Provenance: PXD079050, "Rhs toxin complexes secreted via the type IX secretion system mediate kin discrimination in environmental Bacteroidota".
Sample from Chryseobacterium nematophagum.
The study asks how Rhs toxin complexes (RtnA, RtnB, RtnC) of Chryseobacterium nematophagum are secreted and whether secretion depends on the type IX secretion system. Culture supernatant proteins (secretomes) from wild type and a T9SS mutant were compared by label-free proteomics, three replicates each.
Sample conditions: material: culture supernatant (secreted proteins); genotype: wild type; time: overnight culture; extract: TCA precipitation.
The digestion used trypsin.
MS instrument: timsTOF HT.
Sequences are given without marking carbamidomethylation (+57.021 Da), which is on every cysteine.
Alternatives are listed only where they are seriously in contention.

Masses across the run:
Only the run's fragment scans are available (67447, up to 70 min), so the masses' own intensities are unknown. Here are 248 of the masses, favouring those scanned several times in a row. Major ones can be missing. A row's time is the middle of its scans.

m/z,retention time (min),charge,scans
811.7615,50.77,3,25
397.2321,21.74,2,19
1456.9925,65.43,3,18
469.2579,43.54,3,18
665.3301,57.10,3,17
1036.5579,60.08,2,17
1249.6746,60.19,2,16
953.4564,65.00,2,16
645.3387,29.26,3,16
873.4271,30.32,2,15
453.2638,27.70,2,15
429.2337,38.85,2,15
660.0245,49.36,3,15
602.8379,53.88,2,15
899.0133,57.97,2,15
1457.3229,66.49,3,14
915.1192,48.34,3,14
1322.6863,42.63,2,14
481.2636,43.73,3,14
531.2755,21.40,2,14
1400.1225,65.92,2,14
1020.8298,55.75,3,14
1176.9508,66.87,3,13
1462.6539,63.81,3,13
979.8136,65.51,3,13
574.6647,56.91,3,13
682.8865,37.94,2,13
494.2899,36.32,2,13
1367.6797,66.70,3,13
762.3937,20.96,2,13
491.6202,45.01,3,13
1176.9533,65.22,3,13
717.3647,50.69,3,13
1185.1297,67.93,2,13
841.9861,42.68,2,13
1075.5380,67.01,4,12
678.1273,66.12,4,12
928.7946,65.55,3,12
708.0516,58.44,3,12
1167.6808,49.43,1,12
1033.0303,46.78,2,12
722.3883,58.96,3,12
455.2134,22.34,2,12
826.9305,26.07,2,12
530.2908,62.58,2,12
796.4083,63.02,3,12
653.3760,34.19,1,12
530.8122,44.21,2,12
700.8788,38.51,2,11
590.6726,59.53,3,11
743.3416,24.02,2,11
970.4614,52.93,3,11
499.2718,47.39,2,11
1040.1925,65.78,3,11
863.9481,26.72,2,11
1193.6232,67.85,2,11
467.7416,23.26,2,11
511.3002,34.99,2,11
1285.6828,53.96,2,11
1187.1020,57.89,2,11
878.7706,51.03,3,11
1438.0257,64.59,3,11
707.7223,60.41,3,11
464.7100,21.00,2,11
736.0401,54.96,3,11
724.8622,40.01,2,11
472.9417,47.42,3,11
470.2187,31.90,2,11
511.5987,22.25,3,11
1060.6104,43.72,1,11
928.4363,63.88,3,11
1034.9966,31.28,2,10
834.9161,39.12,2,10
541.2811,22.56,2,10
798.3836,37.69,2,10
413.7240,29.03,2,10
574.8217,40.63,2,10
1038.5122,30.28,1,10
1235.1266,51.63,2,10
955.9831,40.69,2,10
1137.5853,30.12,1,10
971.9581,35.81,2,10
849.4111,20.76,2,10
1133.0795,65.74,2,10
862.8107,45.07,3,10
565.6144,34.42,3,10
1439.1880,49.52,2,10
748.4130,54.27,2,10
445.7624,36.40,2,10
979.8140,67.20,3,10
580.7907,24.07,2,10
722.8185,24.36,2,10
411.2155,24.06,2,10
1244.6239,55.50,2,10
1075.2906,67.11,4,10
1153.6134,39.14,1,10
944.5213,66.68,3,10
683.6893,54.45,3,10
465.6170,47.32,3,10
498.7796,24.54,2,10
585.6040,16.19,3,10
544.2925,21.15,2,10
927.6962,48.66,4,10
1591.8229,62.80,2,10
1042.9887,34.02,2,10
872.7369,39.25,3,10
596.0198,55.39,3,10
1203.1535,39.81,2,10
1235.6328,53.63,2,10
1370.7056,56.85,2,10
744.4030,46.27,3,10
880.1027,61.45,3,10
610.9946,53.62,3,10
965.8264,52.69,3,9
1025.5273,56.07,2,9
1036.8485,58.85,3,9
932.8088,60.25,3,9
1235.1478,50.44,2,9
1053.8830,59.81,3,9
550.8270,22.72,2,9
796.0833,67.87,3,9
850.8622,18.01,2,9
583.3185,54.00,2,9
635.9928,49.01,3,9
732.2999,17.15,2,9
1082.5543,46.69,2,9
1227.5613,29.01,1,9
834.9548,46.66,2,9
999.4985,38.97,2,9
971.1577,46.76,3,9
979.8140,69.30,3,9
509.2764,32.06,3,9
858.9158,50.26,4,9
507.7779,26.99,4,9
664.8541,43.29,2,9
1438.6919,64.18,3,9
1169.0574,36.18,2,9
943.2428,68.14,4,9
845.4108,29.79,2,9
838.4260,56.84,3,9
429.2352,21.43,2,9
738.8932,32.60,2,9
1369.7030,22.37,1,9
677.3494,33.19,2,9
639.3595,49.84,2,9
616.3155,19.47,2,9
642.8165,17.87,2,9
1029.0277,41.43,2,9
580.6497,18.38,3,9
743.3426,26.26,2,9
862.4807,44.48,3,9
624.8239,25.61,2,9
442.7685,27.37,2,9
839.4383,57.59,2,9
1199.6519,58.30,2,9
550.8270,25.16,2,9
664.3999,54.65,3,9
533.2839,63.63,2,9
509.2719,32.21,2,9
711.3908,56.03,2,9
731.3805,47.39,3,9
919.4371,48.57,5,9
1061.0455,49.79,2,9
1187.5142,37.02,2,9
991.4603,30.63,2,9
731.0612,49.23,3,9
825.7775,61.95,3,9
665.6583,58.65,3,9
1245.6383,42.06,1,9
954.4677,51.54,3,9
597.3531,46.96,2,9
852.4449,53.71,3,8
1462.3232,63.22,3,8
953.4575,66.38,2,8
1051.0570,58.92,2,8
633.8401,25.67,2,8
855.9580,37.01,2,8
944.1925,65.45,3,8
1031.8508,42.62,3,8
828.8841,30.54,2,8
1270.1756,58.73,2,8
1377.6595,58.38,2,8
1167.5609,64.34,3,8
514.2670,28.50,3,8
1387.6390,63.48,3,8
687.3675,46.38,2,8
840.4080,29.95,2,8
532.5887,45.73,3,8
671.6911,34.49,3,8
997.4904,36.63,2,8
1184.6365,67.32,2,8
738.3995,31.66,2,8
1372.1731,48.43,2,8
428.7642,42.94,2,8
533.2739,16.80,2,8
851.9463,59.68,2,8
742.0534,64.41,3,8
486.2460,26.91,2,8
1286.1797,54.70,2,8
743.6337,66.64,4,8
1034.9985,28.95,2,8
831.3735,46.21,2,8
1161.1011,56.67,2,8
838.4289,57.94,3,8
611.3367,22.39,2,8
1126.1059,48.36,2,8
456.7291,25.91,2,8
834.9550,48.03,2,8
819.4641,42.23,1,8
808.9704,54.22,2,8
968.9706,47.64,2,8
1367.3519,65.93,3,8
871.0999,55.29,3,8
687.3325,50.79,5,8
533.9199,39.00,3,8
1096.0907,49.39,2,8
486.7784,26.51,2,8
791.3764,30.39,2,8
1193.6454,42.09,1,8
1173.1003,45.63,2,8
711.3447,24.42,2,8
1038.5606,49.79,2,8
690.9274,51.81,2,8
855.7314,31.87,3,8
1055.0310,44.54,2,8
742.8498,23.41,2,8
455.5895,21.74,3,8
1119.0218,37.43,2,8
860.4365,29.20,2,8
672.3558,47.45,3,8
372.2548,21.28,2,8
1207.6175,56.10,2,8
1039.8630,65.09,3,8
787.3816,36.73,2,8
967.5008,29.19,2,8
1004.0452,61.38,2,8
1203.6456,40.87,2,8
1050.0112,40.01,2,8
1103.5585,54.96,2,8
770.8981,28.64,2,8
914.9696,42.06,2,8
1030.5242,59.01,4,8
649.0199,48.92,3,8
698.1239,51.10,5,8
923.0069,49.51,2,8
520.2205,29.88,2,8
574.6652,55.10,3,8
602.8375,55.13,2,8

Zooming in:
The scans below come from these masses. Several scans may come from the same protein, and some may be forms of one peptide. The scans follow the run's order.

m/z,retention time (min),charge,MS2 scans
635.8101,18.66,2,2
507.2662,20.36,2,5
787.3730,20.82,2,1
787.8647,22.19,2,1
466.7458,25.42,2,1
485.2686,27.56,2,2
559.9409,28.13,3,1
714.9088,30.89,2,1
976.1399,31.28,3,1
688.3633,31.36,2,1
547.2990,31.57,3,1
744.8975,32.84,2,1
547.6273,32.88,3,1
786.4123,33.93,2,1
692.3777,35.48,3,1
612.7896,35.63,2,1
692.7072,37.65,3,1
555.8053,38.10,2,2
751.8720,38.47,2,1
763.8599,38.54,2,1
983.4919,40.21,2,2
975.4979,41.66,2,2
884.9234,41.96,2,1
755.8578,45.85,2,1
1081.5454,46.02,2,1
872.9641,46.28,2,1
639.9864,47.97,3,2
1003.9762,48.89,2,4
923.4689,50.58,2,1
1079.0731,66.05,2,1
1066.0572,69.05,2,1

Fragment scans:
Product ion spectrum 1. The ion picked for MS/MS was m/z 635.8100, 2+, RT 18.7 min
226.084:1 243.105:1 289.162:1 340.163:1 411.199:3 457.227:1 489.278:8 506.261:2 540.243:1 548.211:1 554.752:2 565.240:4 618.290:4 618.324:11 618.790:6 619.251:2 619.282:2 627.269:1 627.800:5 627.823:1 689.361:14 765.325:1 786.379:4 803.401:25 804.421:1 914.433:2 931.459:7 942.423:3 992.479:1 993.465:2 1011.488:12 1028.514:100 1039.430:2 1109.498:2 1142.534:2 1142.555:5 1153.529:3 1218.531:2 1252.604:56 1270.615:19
Call: QNPQNAESINR
Estimated probability: 0.99
Not ruled out: none close
Protein: Aminopeptidase N (D1632_07385, A0A3M7LBM9)
Peak labels:
- 226.084: b2-NH3
- 289.162: y2
- 340.163: b3
- 411.199: internal PQNA
- 457.227: y8-H2O(2+)
- 489.278: y4
- 540.243: internal PQNAE
- 565.240: b5-NH3
- 618.324: y5
- 627.269: internal PQNAES
- 689.361: y6
- 786.379: y7-NH3
- 803.401: y7
- 914.433: y8-NH3
- 931.459: y8
- 1011.488: y9-NH3
- 1028.514: y9
- 1142.555: y10
- 1270.615: parent

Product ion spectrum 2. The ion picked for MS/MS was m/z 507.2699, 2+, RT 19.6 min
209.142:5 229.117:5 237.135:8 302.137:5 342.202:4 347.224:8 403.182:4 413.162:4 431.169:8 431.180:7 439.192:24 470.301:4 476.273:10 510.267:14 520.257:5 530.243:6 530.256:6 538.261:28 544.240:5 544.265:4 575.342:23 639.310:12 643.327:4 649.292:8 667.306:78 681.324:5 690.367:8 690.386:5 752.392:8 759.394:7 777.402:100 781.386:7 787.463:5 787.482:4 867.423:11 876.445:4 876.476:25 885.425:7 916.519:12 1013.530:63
Call: HVSDVELSK
Estimated probability: 0.99
Not ruled out: none close
Protein: Hydrolase Nlp/P60 (D1632_17655, A0A3M7L7Y4)
Peak labels:
- 209.142: a2
- 229.117: internal VE
- 237.135: b2
- 302.137: internal VSD
- 342.202: internal VEL
- 431.180: internal SDVE
- 439.192: b4
- 476.273: y4
- 510.267: a5
- 520.257: b5-H2O
- 538.261: b5
- 575.342: y5
- 639.310: a6
- 649.292: b6-H2O
- 667.306: b6
- 690.367: y6
- 759.394: y7-H2O
- 777.402: y7
- 867.423: b8
- 876.476: y8
- 1013.530: parent

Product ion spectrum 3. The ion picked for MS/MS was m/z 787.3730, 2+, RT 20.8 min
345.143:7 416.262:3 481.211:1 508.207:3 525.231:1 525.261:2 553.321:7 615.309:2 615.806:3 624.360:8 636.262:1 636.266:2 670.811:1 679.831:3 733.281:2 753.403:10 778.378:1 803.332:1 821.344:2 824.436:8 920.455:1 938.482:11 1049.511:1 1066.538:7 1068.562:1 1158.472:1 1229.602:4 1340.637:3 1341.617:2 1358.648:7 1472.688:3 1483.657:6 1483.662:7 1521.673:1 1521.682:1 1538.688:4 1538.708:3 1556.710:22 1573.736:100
Call: TNEYQNAEAHQLR
Estimated probability: 0.99
Not ruled out: none close
Protein: Aminopeptidase N (D1632_07385, A0A3M7LBM9)
Peak labels:
- 345.143: b3
- 416.262: y3
- 508.207: b4
- 525.261: y9-NH3(2+)
- 553.321: y4
- 615.309: y10(2+)
- 615.806: y10(2+)+i
- 624.360: y5
- 636.262: b5
- 679.831: y11(2+)
- 733.281: b6-NH3
- 753.403: y6
- 778.378: parent-H2O(2+)
- 803.332: b7-H2O
- 821.344: b7
- 824.436: y7
- 938.482: y8
- 1049.511: y9-NH3
- 1066.538: y9
- 1158.472: b10
- 1229.602: y10
- 1340.637: y11-H2O
- 1341.617: y11-NH3
- 1358.648: y11
- 1472.688: y12
- 1573.736: parent

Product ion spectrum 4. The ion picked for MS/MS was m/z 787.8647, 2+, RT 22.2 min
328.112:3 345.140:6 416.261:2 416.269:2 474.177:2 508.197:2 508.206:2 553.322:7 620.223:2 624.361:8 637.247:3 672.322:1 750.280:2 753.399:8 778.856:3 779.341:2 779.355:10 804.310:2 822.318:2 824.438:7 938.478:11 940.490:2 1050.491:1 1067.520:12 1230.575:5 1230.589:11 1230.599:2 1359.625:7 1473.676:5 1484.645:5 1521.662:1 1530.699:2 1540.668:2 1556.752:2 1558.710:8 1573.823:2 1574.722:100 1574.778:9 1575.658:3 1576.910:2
Compared with scan 3, this peptide measures about 0.98 Da heavier. Recurring here: that scan's b3, b4, y3, y4, y5, y6, y7 and y8. Shifted by that mass: scan 3's b5 to 637.247, b7 to 822.318, y9 to 1067.520, y10 to 1230.589, y11 to 1359.625.
Call: TNEYQ(deam)NAEAHQLR
Estimated probability: 0.99
Not ruled out: none close
Protein: Aminopeptidase N (D1632_07385, A0A3M7LBM9)
Peak labels:
- 328.112: b3-NH3
- 345.140: b3
- 416.261: y3
- 508.206: b4
- 553.322: y4
- 620.223: b5-NH3
- 624.361: y5
- 637.247: b5
- 753.399: y6
- 778.856: parent-H2O(2+)
- 779.355: parent-NH3(2+)
- 804.310: b7-H2O
- 822.318: b7
- 824.438: y7
- 938.478: y8
- 1050.491: y9-NH3
- 1067.520: y9
- 1230.589: y10
- 1359.625: y11
- 1473.676: y12
- 1574.722: parent

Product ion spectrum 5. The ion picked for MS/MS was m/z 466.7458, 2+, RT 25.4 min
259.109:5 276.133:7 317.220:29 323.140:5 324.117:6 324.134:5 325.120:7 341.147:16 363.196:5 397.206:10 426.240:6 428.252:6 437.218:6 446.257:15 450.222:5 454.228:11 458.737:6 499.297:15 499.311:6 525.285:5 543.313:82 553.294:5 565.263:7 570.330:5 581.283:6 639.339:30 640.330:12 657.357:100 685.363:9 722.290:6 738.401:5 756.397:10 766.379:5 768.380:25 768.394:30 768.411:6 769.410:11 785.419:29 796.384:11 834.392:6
Call: FQNPELGK
Estimated probability: 0.99
Not ruled out: none close
Protein: Aminopeptidase N (D1632_07385, A0A3M7LBM9)
Peak labels:
- 259.109: b2-NH3
- 276.133: b2
- 317.220: y3
- 341.147: internal NPE
- 397.206: internal PELG
- 428.252: y4-H2O
- 446.257: y4
- 454.228: internal NPEL
- 543.313: y5
- 639.339: y6-H2O
- 640.330: y6-NH3
- 657.357: y6
- 768.380: b7-H2O
- 768.394: y7-NH3
- 785.419: y7

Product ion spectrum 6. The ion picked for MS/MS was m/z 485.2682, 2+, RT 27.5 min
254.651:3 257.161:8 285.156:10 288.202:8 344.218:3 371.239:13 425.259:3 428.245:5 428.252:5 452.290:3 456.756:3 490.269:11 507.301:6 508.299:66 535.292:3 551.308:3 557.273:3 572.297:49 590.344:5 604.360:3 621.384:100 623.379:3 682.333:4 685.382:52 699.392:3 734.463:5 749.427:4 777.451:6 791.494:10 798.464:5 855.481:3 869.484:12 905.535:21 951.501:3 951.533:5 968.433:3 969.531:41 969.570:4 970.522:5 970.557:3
Call: GGGILHM(ox)LR
Estimated probability: 0.99
Not ruled out: none close
Protein: Aminopeptidase N (D1632_07385, A0A3M7LBM9)
Peak labels:
- 257.161: a4
- 285.156: b4
- 288.202: y2
- 371.239: y3-CH4SO
- 428.245: y7(2+)
- 456.756: y8(2+)
- 507.301: a6
- 508.299: y4-CH4SO
- 535.292: b6
- 572.297: y4
- 621.384: y5-CH4SO
- 682.333: b7
- 685.382: y5
- 734.463: y6-CH4SO
- 798.464: y6
- 855.481: y7
- 969.531: parent

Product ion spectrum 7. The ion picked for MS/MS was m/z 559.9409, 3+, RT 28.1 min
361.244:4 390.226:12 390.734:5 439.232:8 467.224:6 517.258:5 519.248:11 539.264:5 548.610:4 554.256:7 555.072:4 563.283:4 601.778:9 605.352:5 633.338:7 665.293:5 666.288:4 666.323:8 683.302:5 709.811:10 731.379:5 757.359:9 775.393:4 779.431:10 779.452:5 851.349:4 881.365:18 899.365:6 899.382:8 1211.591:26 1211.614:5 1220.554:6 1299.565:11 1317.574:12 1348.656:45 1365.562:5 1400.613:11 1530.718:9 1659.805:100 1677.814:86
Call: ESIHSETDFRDTLK
Estimated probability: 0.99
Not ruled out: none close
Protein: Phospho-sugar mutase (D1632_11660, A0A3M7L8J5)
Peak labels:
- 361.244: y3
- 390.226: y6(2+)
- 439.232: y7-NH3(2+)
- 467.224: b4
- 554.256: b5
- 601.778: b10(2+)
- 665.293: b6-H2O
- 666.323: y11-NH3(2+)
- 683.302: b6
- 709.811: b12(2+)
- 731.379: y12(2+)
- 757.359: b13-H2O(2+)
- 779.431: y6
- 881.365: b8-H2O
- 899.382: b8
- 1211.591: y10
- 1299.565: b11-H2O
- 1317.574: b11
- 1348.656: y11
- 1400.613: b12-H2O
- 1677.814: parent

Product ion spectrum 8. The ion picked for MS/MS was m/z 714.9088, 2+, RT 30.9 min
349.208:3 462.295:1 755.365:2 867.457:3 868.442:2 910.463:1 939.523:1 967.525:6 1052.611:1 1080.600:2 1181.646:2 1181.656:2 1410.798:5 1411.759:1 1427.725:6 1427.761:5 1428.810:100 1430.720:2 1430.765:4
Call: SGVPREEIVLTTK
Estimated probability: 0.90
Not ruled out: none close
Protein: Aldo/keto reductase (D1632_09640, A0A3M7LCY4)
Peak labels:
- 349.208: y3
- 462.295: y4
- 755.365: b7
- 868.442: b8
- 939.523: a9
- 967.525: b9
- 1052.611: a10
- 1080.600: b10
- 1181.656: b11
- 1428.810: parent

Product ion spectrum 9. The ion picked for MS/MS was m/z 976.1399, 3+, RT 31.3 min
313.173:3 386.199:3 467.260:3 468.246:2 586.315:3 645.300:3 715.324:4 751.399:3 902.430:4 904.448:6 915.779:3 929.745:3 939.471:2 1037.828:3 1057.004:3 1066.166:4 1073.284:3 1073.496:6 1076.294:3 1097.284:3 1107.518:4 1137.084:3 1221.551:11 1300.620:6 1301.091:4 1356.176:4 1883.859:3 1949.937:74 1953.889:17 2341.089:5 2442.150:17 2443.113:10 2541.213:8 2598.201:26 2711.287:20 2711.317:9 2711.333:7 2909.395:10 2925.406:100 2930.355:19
Call: NTIGVTETNLGIHEGTPEEGEKNTEEK
Estimated probability: 0.90
Not ruled out: none close
Protein: VWA domain-containing protein (D1632_14930, A0A3M7LA16)
Peak labels:
- 386.199: b4
- 467.260: b5-H2O
- 468.246: b5-NH3
- 586.315: b6
- 645.300: y11(2+)
- 715.324: y13-H2O(2+)
- 1221.551: y22(2+)
- 1356.176: y25(2+)
- 1883.859: y17
- 2341.089: y21
- 2442.150: y22
- 2541.213: y23
- 2598.201: y24
- 2711.287: y25

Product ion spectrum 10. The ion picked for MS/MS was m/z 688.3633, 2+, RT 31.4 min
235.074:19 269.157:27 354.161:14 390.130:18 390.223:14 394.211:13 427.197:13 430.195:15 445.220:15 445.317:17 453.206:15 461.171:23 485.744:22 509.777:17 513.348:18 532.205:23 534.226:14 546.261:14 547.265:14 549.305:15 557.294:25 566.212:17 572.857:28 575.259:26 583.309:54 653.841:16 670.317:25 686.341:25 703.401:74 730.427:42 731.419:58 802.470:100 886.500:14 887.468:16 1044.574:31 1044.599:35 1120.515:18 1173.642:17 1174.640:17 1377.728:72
Call: AMEELVEEGKIK
Estimated probability: 0.99
Not ruled out: none close
Protein: Aldo/keto reductase (D1632_09640, A0A3M7LCY4)
Peak labels:
- 445.317: y4
- 461.171: b4
- 703.401: y6
- 802.470: y7
- 1044.599: y9
- 1173.642: y10
- 1174.640: y10+i

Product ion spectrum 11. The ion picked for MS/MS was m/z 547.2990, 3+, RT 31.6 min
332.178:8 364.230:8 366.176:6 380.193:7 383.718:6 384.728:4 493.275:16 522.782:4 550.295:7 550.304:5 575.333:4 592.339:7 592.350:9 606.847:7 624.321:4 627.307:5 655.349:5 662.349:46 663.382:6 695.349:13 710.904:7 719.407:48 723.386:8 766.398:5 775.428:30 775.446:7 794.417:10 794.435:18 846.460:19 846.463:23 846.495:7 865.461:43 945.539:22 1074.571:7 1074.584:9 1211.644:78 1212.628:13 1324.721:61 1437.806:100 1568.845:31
Call: AMLIHEVALDTNGKK
Estimated probability: 0.99
Not ruled out: none close
Protein: Aminopeptidase N (D1632_07385, A0A3M7LBM9)
Peak labels:
- 366.176: internal HEV
- 380.193: internal IHE
- 493.275: internal LIHE
- 662.349: y6
- 695.349: b6
- 710.904: y13-NH3(2+)
- 719.407: y13(2+)
- 775.428: y7
- 794.417: b7
- 846.463: y8
- 865.461: b8
- 945.539: y9
- 1074.584: y10
- 1211.644: y11
- 1324.721: y12
- 1437.806: y13
- 1568.845: y14

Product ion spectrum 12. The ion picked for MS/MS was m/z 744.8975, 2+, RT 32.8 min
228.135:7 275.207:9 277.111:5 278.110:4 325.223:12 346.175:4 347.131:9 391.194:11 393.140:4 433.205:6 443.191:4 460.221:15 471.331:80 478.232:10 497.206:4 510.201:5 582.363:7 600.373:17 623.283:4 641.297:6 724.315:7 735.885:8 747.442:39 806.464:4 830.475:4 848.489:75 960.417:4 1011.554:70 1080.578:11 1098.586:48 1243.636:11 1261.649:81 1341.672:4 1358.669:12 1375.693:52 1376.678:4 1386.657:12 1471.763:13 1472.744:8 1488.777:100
Call: INYSYTFEPVKK
Estimated probability: 0.99
Not ruled out: none close
Protein: Aminopeptidase N (D1632_07385, A0A3M7LBM9)
Peak labels:
- 228.135: b2
- 275.207: y2
- 325.223: internal PVK
- 391.194: b3
- 460.221: b4-H2O
- 471.331: y4
- 478.232: b4
- 582.363: y5-H2O
- 600.373: y5
- 623.283: b5-H2O
- 641.297: b5
- 735.885: parent-H2O(2+)
- 747.442: y6
- 830.475: y7-H2O
- 848.489: y7
- 1011.554: y8
- 1080.578: y9-H2O
- 1098.586: y9
- 1243.636: y10-H2O
- 1261.649: y10
- 1358.669: y11-NH3
- 1375.693: y11
- 1488.777: parent

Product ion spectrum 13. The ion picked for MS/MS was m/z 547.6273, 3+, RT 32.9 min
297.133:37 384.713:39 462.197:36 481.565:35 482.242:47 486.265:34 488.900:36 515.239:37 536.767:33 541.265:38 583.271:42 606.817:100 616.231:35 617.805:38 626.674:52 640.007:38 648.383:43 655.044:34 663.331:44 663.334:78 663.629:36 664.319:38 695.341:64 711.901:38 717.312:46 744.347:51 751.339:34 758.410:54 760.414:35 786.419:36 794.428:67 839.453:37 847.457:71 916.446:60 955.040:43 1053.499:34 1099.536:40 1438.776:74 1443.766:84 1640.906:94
Call: unassigned

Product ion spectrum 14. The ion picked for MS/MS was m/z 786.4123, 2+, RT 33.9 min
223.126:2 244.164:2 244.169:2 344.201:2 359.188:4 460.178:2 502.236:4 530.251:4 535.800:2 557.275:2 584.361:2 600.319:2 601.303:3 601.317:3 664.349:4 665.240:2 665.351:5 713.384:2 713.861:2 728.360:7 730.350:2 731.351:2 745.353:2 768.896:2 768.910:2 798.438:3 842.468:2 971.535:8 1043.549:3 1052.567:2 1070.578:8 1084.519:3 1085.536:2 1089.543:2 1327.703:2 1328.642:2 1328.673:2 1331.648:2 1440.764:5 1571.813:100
Call: MLGAEVEKLAGNDPK
Estimated probability: 0.99
Not ruled out: none close
Protein: Aminopeptidase N (D1632_07385, A0A3M7LBM9)
Peak labels:
- 244.164: y2
- 359.188: y3
- 502.236: b5
- 530.251: y5
- 535.800: y10(2+)
- 600.319: y11(2+)
- 601.303: b6
- 664.349: y13(2+)
- 730.350: b7
- 842.468: y8
- 971.535: b9
- 1052.567: y10-H2O
- 1070.578: y10
- 1327.703: y13
- 1328.642: b13
- 1440.764: y14
- 1571.813: parent

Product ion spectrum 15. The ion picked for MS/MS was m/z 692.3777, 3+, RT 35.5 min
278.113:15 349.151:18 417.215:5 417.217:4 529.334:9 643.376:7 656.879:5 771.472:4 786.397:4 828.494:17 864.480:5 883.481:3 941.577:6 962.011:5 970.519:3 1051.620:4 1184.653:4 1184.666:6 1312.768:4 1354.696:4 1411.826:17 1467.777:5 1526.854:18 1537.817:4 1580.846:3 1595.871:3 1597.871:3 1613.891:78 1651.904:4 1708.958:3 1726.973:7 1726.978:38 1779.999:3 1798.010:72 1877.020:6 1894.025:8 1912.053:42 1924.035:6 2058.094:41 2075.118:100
Call: YNALSDVKDQLGKNPTAIK
Estimated probability: 0.99
Not ruled out: none close
Protein: Aminopeptidase N (D1632_07385, A0A3M7LBM9)
Peak labels:
- 278.113: b2
- 349.151: b3
- 529.334: y5
- 643.376: y6
- 656.879: y12(2+)
- 771.472: y7
- 828.494: y8
- 941.577: y9
- 1051.620: y10-H2O
- 1184.666: y11
- 1312.768: y12
- 1411.826: y13
- 1526.854: y14
- 1595.871: y15-H2O
- 1613.891: y15
- 1708.958: y16-H2O
- 1726.973: y16
- 1779.999: y17-H2O
- 1798.010: y17
- 1894.025: y18-H2O
- 1912.053: y18
- 2075.118: parent

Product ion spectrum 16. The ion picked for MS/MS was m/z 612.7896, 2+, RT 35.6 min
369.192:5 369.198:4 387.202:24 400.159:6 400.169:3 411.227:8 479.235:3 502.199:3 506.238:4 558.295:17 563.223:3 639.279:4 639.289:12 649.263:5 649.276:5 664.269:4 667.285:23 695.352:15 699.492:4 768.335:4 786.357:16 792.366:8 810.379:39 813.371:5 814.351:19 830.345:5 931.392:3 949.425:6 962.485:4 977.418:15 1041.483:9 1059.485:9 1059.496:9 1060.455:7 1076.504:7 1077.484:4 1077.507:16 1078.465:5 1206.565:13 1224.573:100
Call: unassigned

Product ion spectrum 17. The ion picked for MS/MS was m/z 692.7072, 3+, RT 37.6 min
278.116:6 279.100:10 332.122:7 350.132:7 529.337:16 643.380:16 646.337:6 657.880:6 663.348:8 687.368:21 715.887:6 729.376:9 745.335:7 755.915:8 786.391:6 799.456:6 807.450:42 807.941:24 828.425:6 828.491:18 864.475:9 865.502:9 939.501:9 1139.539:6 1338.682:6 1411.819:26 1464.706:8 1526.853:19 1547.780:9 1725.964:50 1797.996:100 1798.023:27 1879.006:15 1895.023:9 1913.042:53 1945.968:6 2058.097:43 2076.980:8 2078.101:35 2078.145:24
Relative to scan 15, the neutral mass is about 0.99 Da heavier. Shared peaks include that scan's y5, y6, y8, y13, y14 and y17. Shifted by that mass: scan 15's b2 to 279.100, b3 to 350.132, y18 to 1913.042.
Call: YN(deam)ALSDVKDQLGKNPTAIK
Estimated probability: 0.85
Not ruled out: YNALSDVKDQ(deam)LGKNPTAIK (prob. 0.10)
Protein: Aminopeptidase N (D1632_07385, A0A3M7LBM9)
Peak labels under the best match:
- 279.100: b2
- 332.122: b3-H2O
- 350.132: b3
- 529.337: y5
- 643.380: y6
- 807.450: y15(2+)
- 828.491: y8
- 1411.819: y13
- 1526.853: y14
- 1547.780: b14
- 1797.996: y17
- 1895.023: y18-H2O
- 1913.042: y18

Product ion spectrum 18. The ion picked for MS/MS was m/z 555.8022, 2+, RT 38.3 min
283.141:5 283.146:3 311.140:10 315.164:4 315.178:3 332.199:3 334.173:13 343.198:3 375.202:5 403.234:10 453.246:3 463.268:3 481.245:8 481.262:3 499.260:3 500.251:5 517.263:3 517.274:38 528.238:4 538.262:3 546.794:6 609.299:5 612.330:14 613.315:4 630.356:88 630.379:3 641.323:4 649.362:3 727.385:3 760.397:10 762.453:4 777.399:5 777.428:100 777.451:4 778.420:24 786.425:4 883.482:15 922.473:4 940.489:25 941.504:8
Call: GLYFINAQGK
Estimated probability: 0.99
Not ruled out: none close
Protein: Aminopeptidase N (D1632_07385, A0A3M7LBM9)
Peak labels:
- 283.146: internal YF-CO
- 311.140: internal YF
- 315.164: y3-NH3
- 332.199: y3
- 334.173: b3
- 375.202: internal FIN
- 403.234: y4
- 481.245: b4
- 500.251: y5-NH3
- 517.274: y5
- 546.794: parent-H2O(2+)
- 630.356: y6
- 760.397: y7-NH3
- 777.428: y7
- 940.489: y8

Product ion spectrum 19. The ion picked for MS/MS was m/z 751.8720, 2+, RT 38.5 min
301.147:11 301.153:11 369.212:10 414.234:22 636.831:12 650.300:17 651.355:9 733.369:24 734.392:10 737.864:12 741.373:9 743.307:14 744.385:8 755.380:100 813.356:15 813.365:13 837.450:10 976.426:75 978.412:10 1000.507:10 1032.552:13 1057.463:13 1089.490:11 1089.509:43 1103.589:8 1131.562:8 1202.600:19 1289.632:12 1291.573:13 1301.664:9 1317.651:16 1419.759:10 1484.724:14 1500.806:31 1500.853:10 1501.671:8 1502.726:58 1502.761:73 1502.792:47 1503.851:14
Call: SNVLIYYTEDGTK
Estimated probability: 0.99
Not ruled out: none close
Protein: Phospho-sugar mutase (D1632_11660, A0A3M7L8J5)
Peak labels:
- 301.153: b3
- 414.234: b4
- 650.300: y6
- 813.365: y7
- 976.426: y8
- 1089.509: y9
- 1202.600: y10
- 1301.664: y11

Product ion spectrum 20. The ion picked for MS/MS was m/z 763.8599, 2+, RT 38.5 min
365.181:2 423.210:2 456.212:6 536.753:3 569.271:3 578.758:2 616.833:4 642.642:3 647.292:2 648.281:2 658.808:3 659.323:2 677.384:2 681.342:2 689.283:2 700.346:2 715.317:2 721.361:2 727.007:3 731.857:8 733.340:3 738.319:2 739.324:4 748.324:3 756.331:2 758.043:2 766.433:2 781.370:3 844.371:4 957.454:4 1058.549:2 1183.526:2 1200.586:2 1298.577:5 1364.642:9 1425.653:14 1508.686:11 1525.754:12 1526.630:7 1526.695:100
Call: TPEQNLM(ox)QFMGSK
Estimated probability: 0.85
Not ruled out: none close
Protein: Aminopeptidase N (D1632_07385, A0A3M7LBM9)
Peak labels:
- 456.212: b4
- 569.271: y5
- 731.857: parent-CH4SO(2+)
- 844.371: y7
- 957.454: y8
- 1425.653: y12
- 1526.695: parent

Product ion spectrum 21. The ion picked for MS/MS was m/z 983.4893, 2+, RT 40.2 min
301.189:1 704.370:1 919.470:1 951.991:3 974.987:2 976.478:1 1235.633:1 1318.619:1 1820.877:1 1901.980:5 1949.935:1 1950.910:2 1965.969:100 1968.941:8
Call: M(ox)LSDKIDLDGASDSIIEK
Estimated probability: 0.60
Not ruled out: none close
Protein: Aminopeptidase N (D1632_07385, A0A3M7LBM9), if the peptide is right
Peak labels:
- 704.370: b6
- 919.470: y9
- 974.987: parent-NH3(2+)
- 1965.969: parent

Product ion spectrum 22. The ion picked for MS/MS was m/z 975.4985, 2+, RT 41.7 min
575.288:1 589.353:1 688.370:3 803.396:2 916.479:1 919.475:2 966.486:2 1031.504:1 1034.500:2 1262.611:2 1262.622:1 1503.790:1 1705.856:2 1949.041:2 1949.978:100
Call: MLSDKIDLDGASDSIIEK
Estimated probability: 0.90
Not ruled out: none close
Protein: Aminopeptidase N (D1632_07385, A0A3M7LBM9)
Peak labels:
- 575.288: b5
- 589.353: y5
- 688.370: b6
- 803.396: b7
- 916.479: b8
- 919.475: y9
- 966.486: parent-H2O(2+)
- 1031.504: b9
- 1034.500: y10
- 1262.611: y12
- 1503.790: y14
- 1705.856: y16
- 1949.978: parent

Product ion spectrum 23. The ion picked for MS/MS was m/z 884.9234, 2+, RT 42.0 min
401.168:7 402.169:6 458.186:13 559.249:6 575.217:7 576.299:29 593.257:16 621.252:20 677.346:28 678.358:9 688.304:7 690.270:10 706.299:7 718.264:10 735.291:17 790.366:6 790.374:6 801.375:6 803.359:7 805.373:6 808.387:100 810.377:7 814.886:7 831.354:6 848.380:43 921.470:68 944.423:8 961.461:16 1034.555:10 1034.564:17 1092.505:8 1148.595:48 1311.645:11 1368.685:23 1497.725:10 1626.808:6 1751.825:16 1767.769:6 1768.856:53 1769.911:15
Call: AAEEGYNLIMTSDNLK
Estimated probability: 0.99
Not ruled out: none close
Protein: Aminopeptidase N (D1632_07385, A0A3M7LBM9)
Peak labels:
- 401.168: b4
- 458.186: b5
- 576.299: y5
- 593.257: a6
- 621.252: b6
- 677.346: y6
- 718.264: b7-NH3
- 735.291: b7
- 790.374: y7-H2O
- 805.373: y14-NH3(2+)
- 808.387: y7
- 831.354: b8-NH3
- 848.380: b8
- 921.470: y8
- 961.461: b9
- 1034.555: y9
- 1092.505: b10
- 1148.595: y10
- 1368.685: y12
- 1497.725: y13

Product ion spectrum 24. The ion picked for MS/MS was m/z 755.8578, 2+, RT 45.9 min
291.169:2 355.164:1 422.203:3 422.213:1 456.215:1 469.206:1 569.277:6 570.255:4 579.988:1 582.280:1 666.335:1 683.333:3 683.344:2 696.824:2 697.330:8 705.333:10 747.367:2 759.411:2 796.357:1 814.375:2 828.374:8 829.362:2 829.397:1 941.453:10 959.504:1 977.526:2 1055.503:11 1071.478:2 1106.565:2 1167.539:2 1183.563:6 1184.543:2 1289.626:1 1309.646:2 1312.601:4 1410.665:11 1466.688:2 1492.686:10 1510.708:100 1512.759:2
Against scan 20, this peptide measures about 16.00 Da lighter. The peaks in common include that scan's b4 and y5. Shifted by that mass: scan 20's y7 to 828.374, y8 to 941.453.
Call: TPEQNLMQFMGSK
Estimated probability: 0.99
Not ruled out: none close
Protein: Aminopeptidase N (D1632_07385, A0A3M7LBM9)
Peak labels:
- 291.169: y3
- 355.164: internal PEQ
- 422.203: y4
- 456.215: b4
- 469.206: internal PEQN
- 569.277: y5
- 570.255: b5
- 683.333: b6
- 696.824: y12-NH3(2+)
- 697.330: y6
- 705.333: y12(2+)
- 796.357: b7-H2O
- 814.375: b7
- 828.374: y7
- 941.453: y8
- 1055.503: y9
- 1071.478: b9-H2O
- 1183.563: y10
- 1312.601: y11
- 1510.708: parent

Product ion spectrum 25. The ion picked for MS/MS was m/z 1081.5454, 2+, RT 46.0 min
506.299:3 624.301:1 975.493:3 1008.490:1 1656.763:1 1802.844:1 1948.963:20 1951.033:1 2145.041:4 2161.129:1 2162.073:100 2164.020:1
Call: NVPVEYYIEKEYEPYVK
Estimated probability: 0.60
Not ruled out: none close
Protein: Aminopeptidase N (D1632_07385, A0A3M7LBM9), if the peptide is right
Peak labels:
- 506.299: y4
- 1008.490: b16(2+)
- 1656.763: b13
- 1948.963: y15
- 2162.073: parent

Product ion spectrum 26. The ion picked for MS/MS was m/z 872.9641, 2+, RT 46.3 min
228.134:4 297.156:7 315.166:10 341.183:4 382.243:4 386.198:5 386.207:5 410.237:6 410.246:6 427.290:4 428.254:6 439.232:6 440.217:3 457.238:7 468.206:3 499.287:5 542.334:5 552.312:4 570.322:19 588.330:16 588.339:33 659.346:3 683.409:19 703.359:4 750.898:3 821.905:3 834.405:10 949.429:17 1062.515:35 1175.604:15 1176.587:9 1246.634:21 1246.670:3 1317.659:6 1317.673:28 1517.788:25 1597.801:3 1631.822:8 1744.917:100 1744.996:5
Call: INSIAAIIDMDPSKEK
Estimated probability: 0.99
Not ruled out: none close
Protein: Aminopeptidase N (D1632_07385, A0A3M7LBM9)
Peak labels:
- 228.134: b2
- 297.156: b3-H2O
- 315.166: b3
- 410.237: b4-H2O
- 428.254: b4
- 499.287: b5
- 552.312: b6-H2O
- 570.322: b6
- 588.339: y5
- 659.346: y12(2+)
- 683.409: b7
- 703.359: y6
- 834.405: y7
- 949.429: y8
- 1062.515: y9
- 1175.604: y10
- 1246.634: y11
- 1317.673: y12
- 1517.788: y14
- 1631.822: y15
- 1744.917: parent

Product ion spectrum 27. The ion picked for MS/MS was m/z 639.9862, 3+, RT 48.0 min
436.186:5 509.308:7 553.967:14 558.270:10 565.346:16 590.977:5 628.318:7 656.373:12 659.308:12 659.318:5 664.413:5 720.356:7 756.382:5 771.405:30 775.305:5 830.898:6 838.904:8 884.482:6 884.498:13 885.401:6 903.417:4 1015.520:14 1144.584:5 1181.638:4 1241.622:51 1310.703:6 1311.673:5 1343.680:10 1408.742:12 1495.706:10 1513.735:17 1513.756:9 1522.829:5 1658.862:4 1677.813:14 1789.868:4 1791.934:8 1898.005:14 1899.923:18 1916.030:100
Call: QIYGNTPEMIDFFSKK
Estimated probability: 0.99
Not ruled out: none close
Protein: Aminopeptidase N (D1632_07385, A0A3M7LBM9)
Peak labels:
- 509.308: y4
- 558.270: b5-H2O
- 656.373: y5
- 659.318: b6-H2O
- 720.356: y12-NH3(2+)
- 756.382: b7-H2O
- 771.405: y6
- 838.904: y14(2+)
- 884.482: y7
- 885.401: b8-H2O
- 903.417: b8
- 1015.520: y8
- 1144.584: y9
- 1241.622: y10
- 1495.706: y13-H2O
- 1513.735: y13
- 1789.868: y15

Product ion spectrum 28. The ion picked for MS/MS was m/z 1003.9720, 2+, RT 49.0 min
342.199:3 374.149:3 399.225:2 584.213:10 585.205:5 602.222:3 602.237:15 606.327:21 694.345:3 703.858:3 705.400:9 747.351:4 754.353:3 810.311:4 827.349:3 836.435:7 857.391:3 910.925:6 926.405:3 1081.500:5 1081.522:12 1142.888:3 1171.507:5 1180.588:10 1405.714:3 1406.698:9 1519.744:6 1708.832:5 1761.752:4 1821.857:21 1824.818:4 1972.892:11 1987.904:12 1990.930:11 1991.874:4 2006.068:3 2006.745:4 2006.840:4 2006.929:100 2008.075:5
Call: GQMGNNPQVNMMVSQMLK
Estimated probability: 0.99
Not ruled out: none close
Protein: Aminopeptidase N (D1632_07385, A0A3M7LBM9)
Peak labels:
- 374.149: b4
- 585.205: b6-NH3
- 602.237: b6
- 606.327: y5
- 694.345: y12-H2O(2+)
- 705.400: y6
- 810.311: b8-NH3
- 827.349: b8
- 836.435: y7
- 926.405: b9
- 1081.522: y9
- 1171.507: b11
- 1180.588: y10
- 1405.714: y12
- 1519.744: y13
- 1821.857: y16
- 2006.929: parent

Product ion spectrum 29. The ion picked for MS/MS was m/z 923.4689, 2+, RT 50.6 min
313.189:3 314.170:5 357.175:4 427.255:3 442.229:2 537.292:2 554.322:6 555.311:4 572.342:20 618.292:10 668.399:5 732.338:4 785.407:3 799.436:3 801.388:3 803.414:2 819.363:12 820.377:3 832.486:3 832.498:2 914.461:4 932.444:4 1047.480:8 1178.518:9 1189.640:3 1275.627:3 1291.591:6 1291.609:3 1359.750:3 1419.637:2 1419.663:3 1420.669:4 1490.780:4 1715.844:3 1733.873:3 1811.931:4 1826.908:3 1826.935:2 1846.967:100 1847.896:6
Call: IEALQLMDLSNPDQMK
Estimated probability: 0.99
Not ruled out: none close
Protein: Aminopeptidase N (D1632_07385, A0A3M7LBM9)
Peak labels:
- 313.189: internal ALQ
- 314.170: b3
- 427.255: b4
- 442.229: internal EALQ
- 555.311: b5
- 618.292: y5
- 668.399: b6
- 732.338: y6
- 799.436: b7
- 819.363: y7
- 914.461: b8
- 932.444: y8
- 1047.480: y9
- 1178.518: y10
- 1291.609: y11
- 1419.663: y12
- 1420.669: y12+i

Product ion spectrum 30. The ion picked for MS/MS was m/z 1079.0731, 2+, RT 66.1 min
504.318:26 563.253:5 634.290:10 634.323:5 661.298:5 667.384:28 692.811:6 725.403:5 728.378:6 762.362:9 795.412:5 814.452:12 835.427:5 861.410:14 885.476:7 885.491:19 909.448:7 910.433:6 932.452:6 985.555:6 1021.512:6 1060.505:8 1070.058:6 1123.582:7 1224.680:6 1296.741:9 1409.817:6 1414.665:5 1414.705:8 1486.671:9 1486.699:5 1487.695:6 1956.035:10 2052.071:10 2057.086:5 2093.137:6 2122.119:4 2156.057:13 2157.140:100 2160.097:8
Call: VTSQM(ox)ANIAQLVAFYPFLK
Estimated probability: 0.99
Not ruled out: none close
Protein: Aminopeptidase N (D1632_07385, A0A3M7LBM9)
Peak labels:
- 504.318: y4
- 563.253: b5
- 634.290: b6
- 667.384: y5
- 814.452: y6
- 861.410: b8
- 885.491: y7
- 932.452: b9
- 1060.505: b10
- 1296.741: y11
- 1409.817: y12
- 2157.140: parent

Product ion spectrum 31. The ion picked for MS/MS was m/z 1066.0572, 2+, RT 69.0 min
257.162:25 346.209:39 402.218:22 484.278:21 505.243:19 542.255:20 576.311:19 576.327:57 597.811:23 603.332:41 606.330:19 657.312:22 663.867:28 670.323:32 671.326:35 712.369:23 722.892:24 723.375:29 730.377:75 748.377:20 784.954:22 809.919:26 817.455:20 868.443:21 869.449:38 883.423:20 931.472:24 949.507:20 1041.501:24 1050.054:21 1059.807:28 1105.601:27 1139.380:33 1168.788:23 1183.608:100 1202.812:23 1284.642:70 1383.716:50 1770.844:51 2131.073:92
Call: EFIGSTIVTSDIFFDIAQK
Estimated probability: 0.90
Not ruled out: none close
Protein: Phospho-sugar mutase (D1632_11660, A0A3M7L8J5)
Peak labels:
- 257.162: y2-H2O
- 346.209: y3
- 730.377: b7-H2O
- 748.377: b7
- 868.443: y7
- 1183.608: y10
- 1284.642: y11
- 1383.716: y12

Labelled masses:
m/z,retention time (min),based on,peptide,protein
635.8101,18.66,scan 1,QNPQNAESINR,Aminopeptidase N (A0A3M7LBM9)
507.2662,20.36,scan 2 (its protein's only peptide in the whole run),HVSDVELSK,Hydrolase Nlp/P60 (A0A3M7L7Y4) (rests on one peptide)
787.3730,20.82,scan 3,TNEYQNAEAHQLR,Aminopeptidase N (A0A3M7LBM9)
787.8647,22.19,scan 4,TNEYQ(deam)NAEAHQLR,Aminopeptidase N (A0A3M7LBM9)
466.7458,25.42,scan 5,FQNPELGK,Aminopeptidase N (A0A3M7LBM9)
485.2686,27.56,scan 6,GGGILHM(ox)LR,Aminopeptidase N (A0A3M7LBM9)
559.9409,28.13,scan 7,ESIHSETDFRDTLK,Phospho-sugar mutase (A0A3M7L8J5)
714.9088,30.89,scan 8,SGVPREEIVLTTK,Aldo/keto reductase (A0A3M7LCY4)
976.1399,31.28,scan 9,NTIGVTETNLGIHEGTPEEGEKNTEEK,VWA domain-containing protein (A0A3M7LA16)
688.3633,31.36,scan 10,AMEELVEEGKIK,Aldo/keto reductase (A0A3M7LCY4)
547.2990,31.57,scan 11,AMLIHEVALDTNGKK,Aminopeptidase N (A0A3M7LBM9)
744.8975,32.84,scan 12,INYSYTFEPVKK,Aminopeptidase N (A0A3M7LBM9)
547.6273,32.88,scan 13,unassigned,-
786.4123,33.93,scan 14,MLGAEVEKLAGNDPK,Aminopeptidase N (A0A3M7LBM9)
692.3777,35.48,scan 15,YNALSDVKDQLGKNPTAIK,Aminopeptidase N (A0A3M7LBM9)
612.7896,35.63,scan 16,unassigned,-
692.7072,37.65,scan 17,YN(deam)ALSDVKDQLGKNPTAIK (site uncertain),Aminopeptidase N (A0A3M7LBM9)
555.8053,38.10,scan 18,GLYFINAQGK,Aminopeptidase N (A0A3M7LBM9)
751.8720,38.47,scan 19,SNVLIYYTEDGTK,Phospho-sugar mutase (A0A3M7L8J5)
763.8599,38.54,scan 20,TPEQNLM(ox)QFMGSK,Aminopeptidase N (A0A3M7LBM9)
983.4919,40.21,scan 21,M(ox)LSDKIDLDGASDSIIEK (uncertain),"Aminopeptidase N (A0A3M7LBM9), if the peptide is right"
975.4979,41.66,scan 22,MLSDKIDLDGASDSIIEK,Aminopeptidase N (A0A3M7LBM9)
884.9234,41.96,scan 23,AAEEGYNLIMTSDNLK,Aminopeptidase N (A0A3M7LBM9)
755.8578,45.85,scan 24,TPEQNLMQFMGSK,Aminopeptidase N (A0A3M7LBM9)
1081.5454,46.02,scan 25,NVPVEYYIEKEYEPYVK (uncertain),"Aminopeptidase N (A0A3M7LBM9), if the peptide is right"
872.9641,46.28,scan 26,INSIAAIIDMDPSKEK,Aminopeptidase N (A0A3M7LBM9)
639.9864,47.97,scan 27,QIYGNTPEMIDFFSKK,Aminopeptidase N (A0A3M7LBM9)
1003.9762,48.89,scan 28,GQMGNNPQVNMMVSQMLK,Aminopeptidase N (A0A3M7LBM9)
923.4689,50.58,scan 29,IEALQLMDLSNPDQMK,Aminopeptidase N (A0A3M7LBM9)
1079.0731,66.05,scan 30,VTSQM(ox)ANIAQLVAFYPFLK,Aminopeptidase N (A0A3M7LBM9)
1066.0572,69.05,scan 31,EFIGSTIVTSDIFFDIAQK,Phospho-sugar mutase (A0A3M7L8J5)

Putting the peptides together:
- Scans 1, 3, 4, 5, 6, 11, 12, 14, 15, 17, 18, 20, 22, 23, 24, 26, 27, 28, 29 and 30: 17 peptides of Aminopeptidase N (D1632_07385, A0A3M7LBM9). These scans cover residues 82-96, 148-157, 267-282, 421-429, 447-459, 486-497, 568-580, 586-604, 619-649, 685-718, 728-770, 784-801 and 813-823 of its 836 residues. Scans 21 and 25 may belong here too.
- Scans 7, 19 and 31: 3 peptides of Phospho-sugar mutase (D1632_11660, A0A3M7L8J5). These scans cover residues 342-360, 510-522 and 542-555 of its 571 residues.
- Scans 8 and 10: 2 peptides of Aldo/keto reductase (D1632_09640, A0A3M7LCY4). These scans cover residues 61-73 and 127-138 of its 280 residues.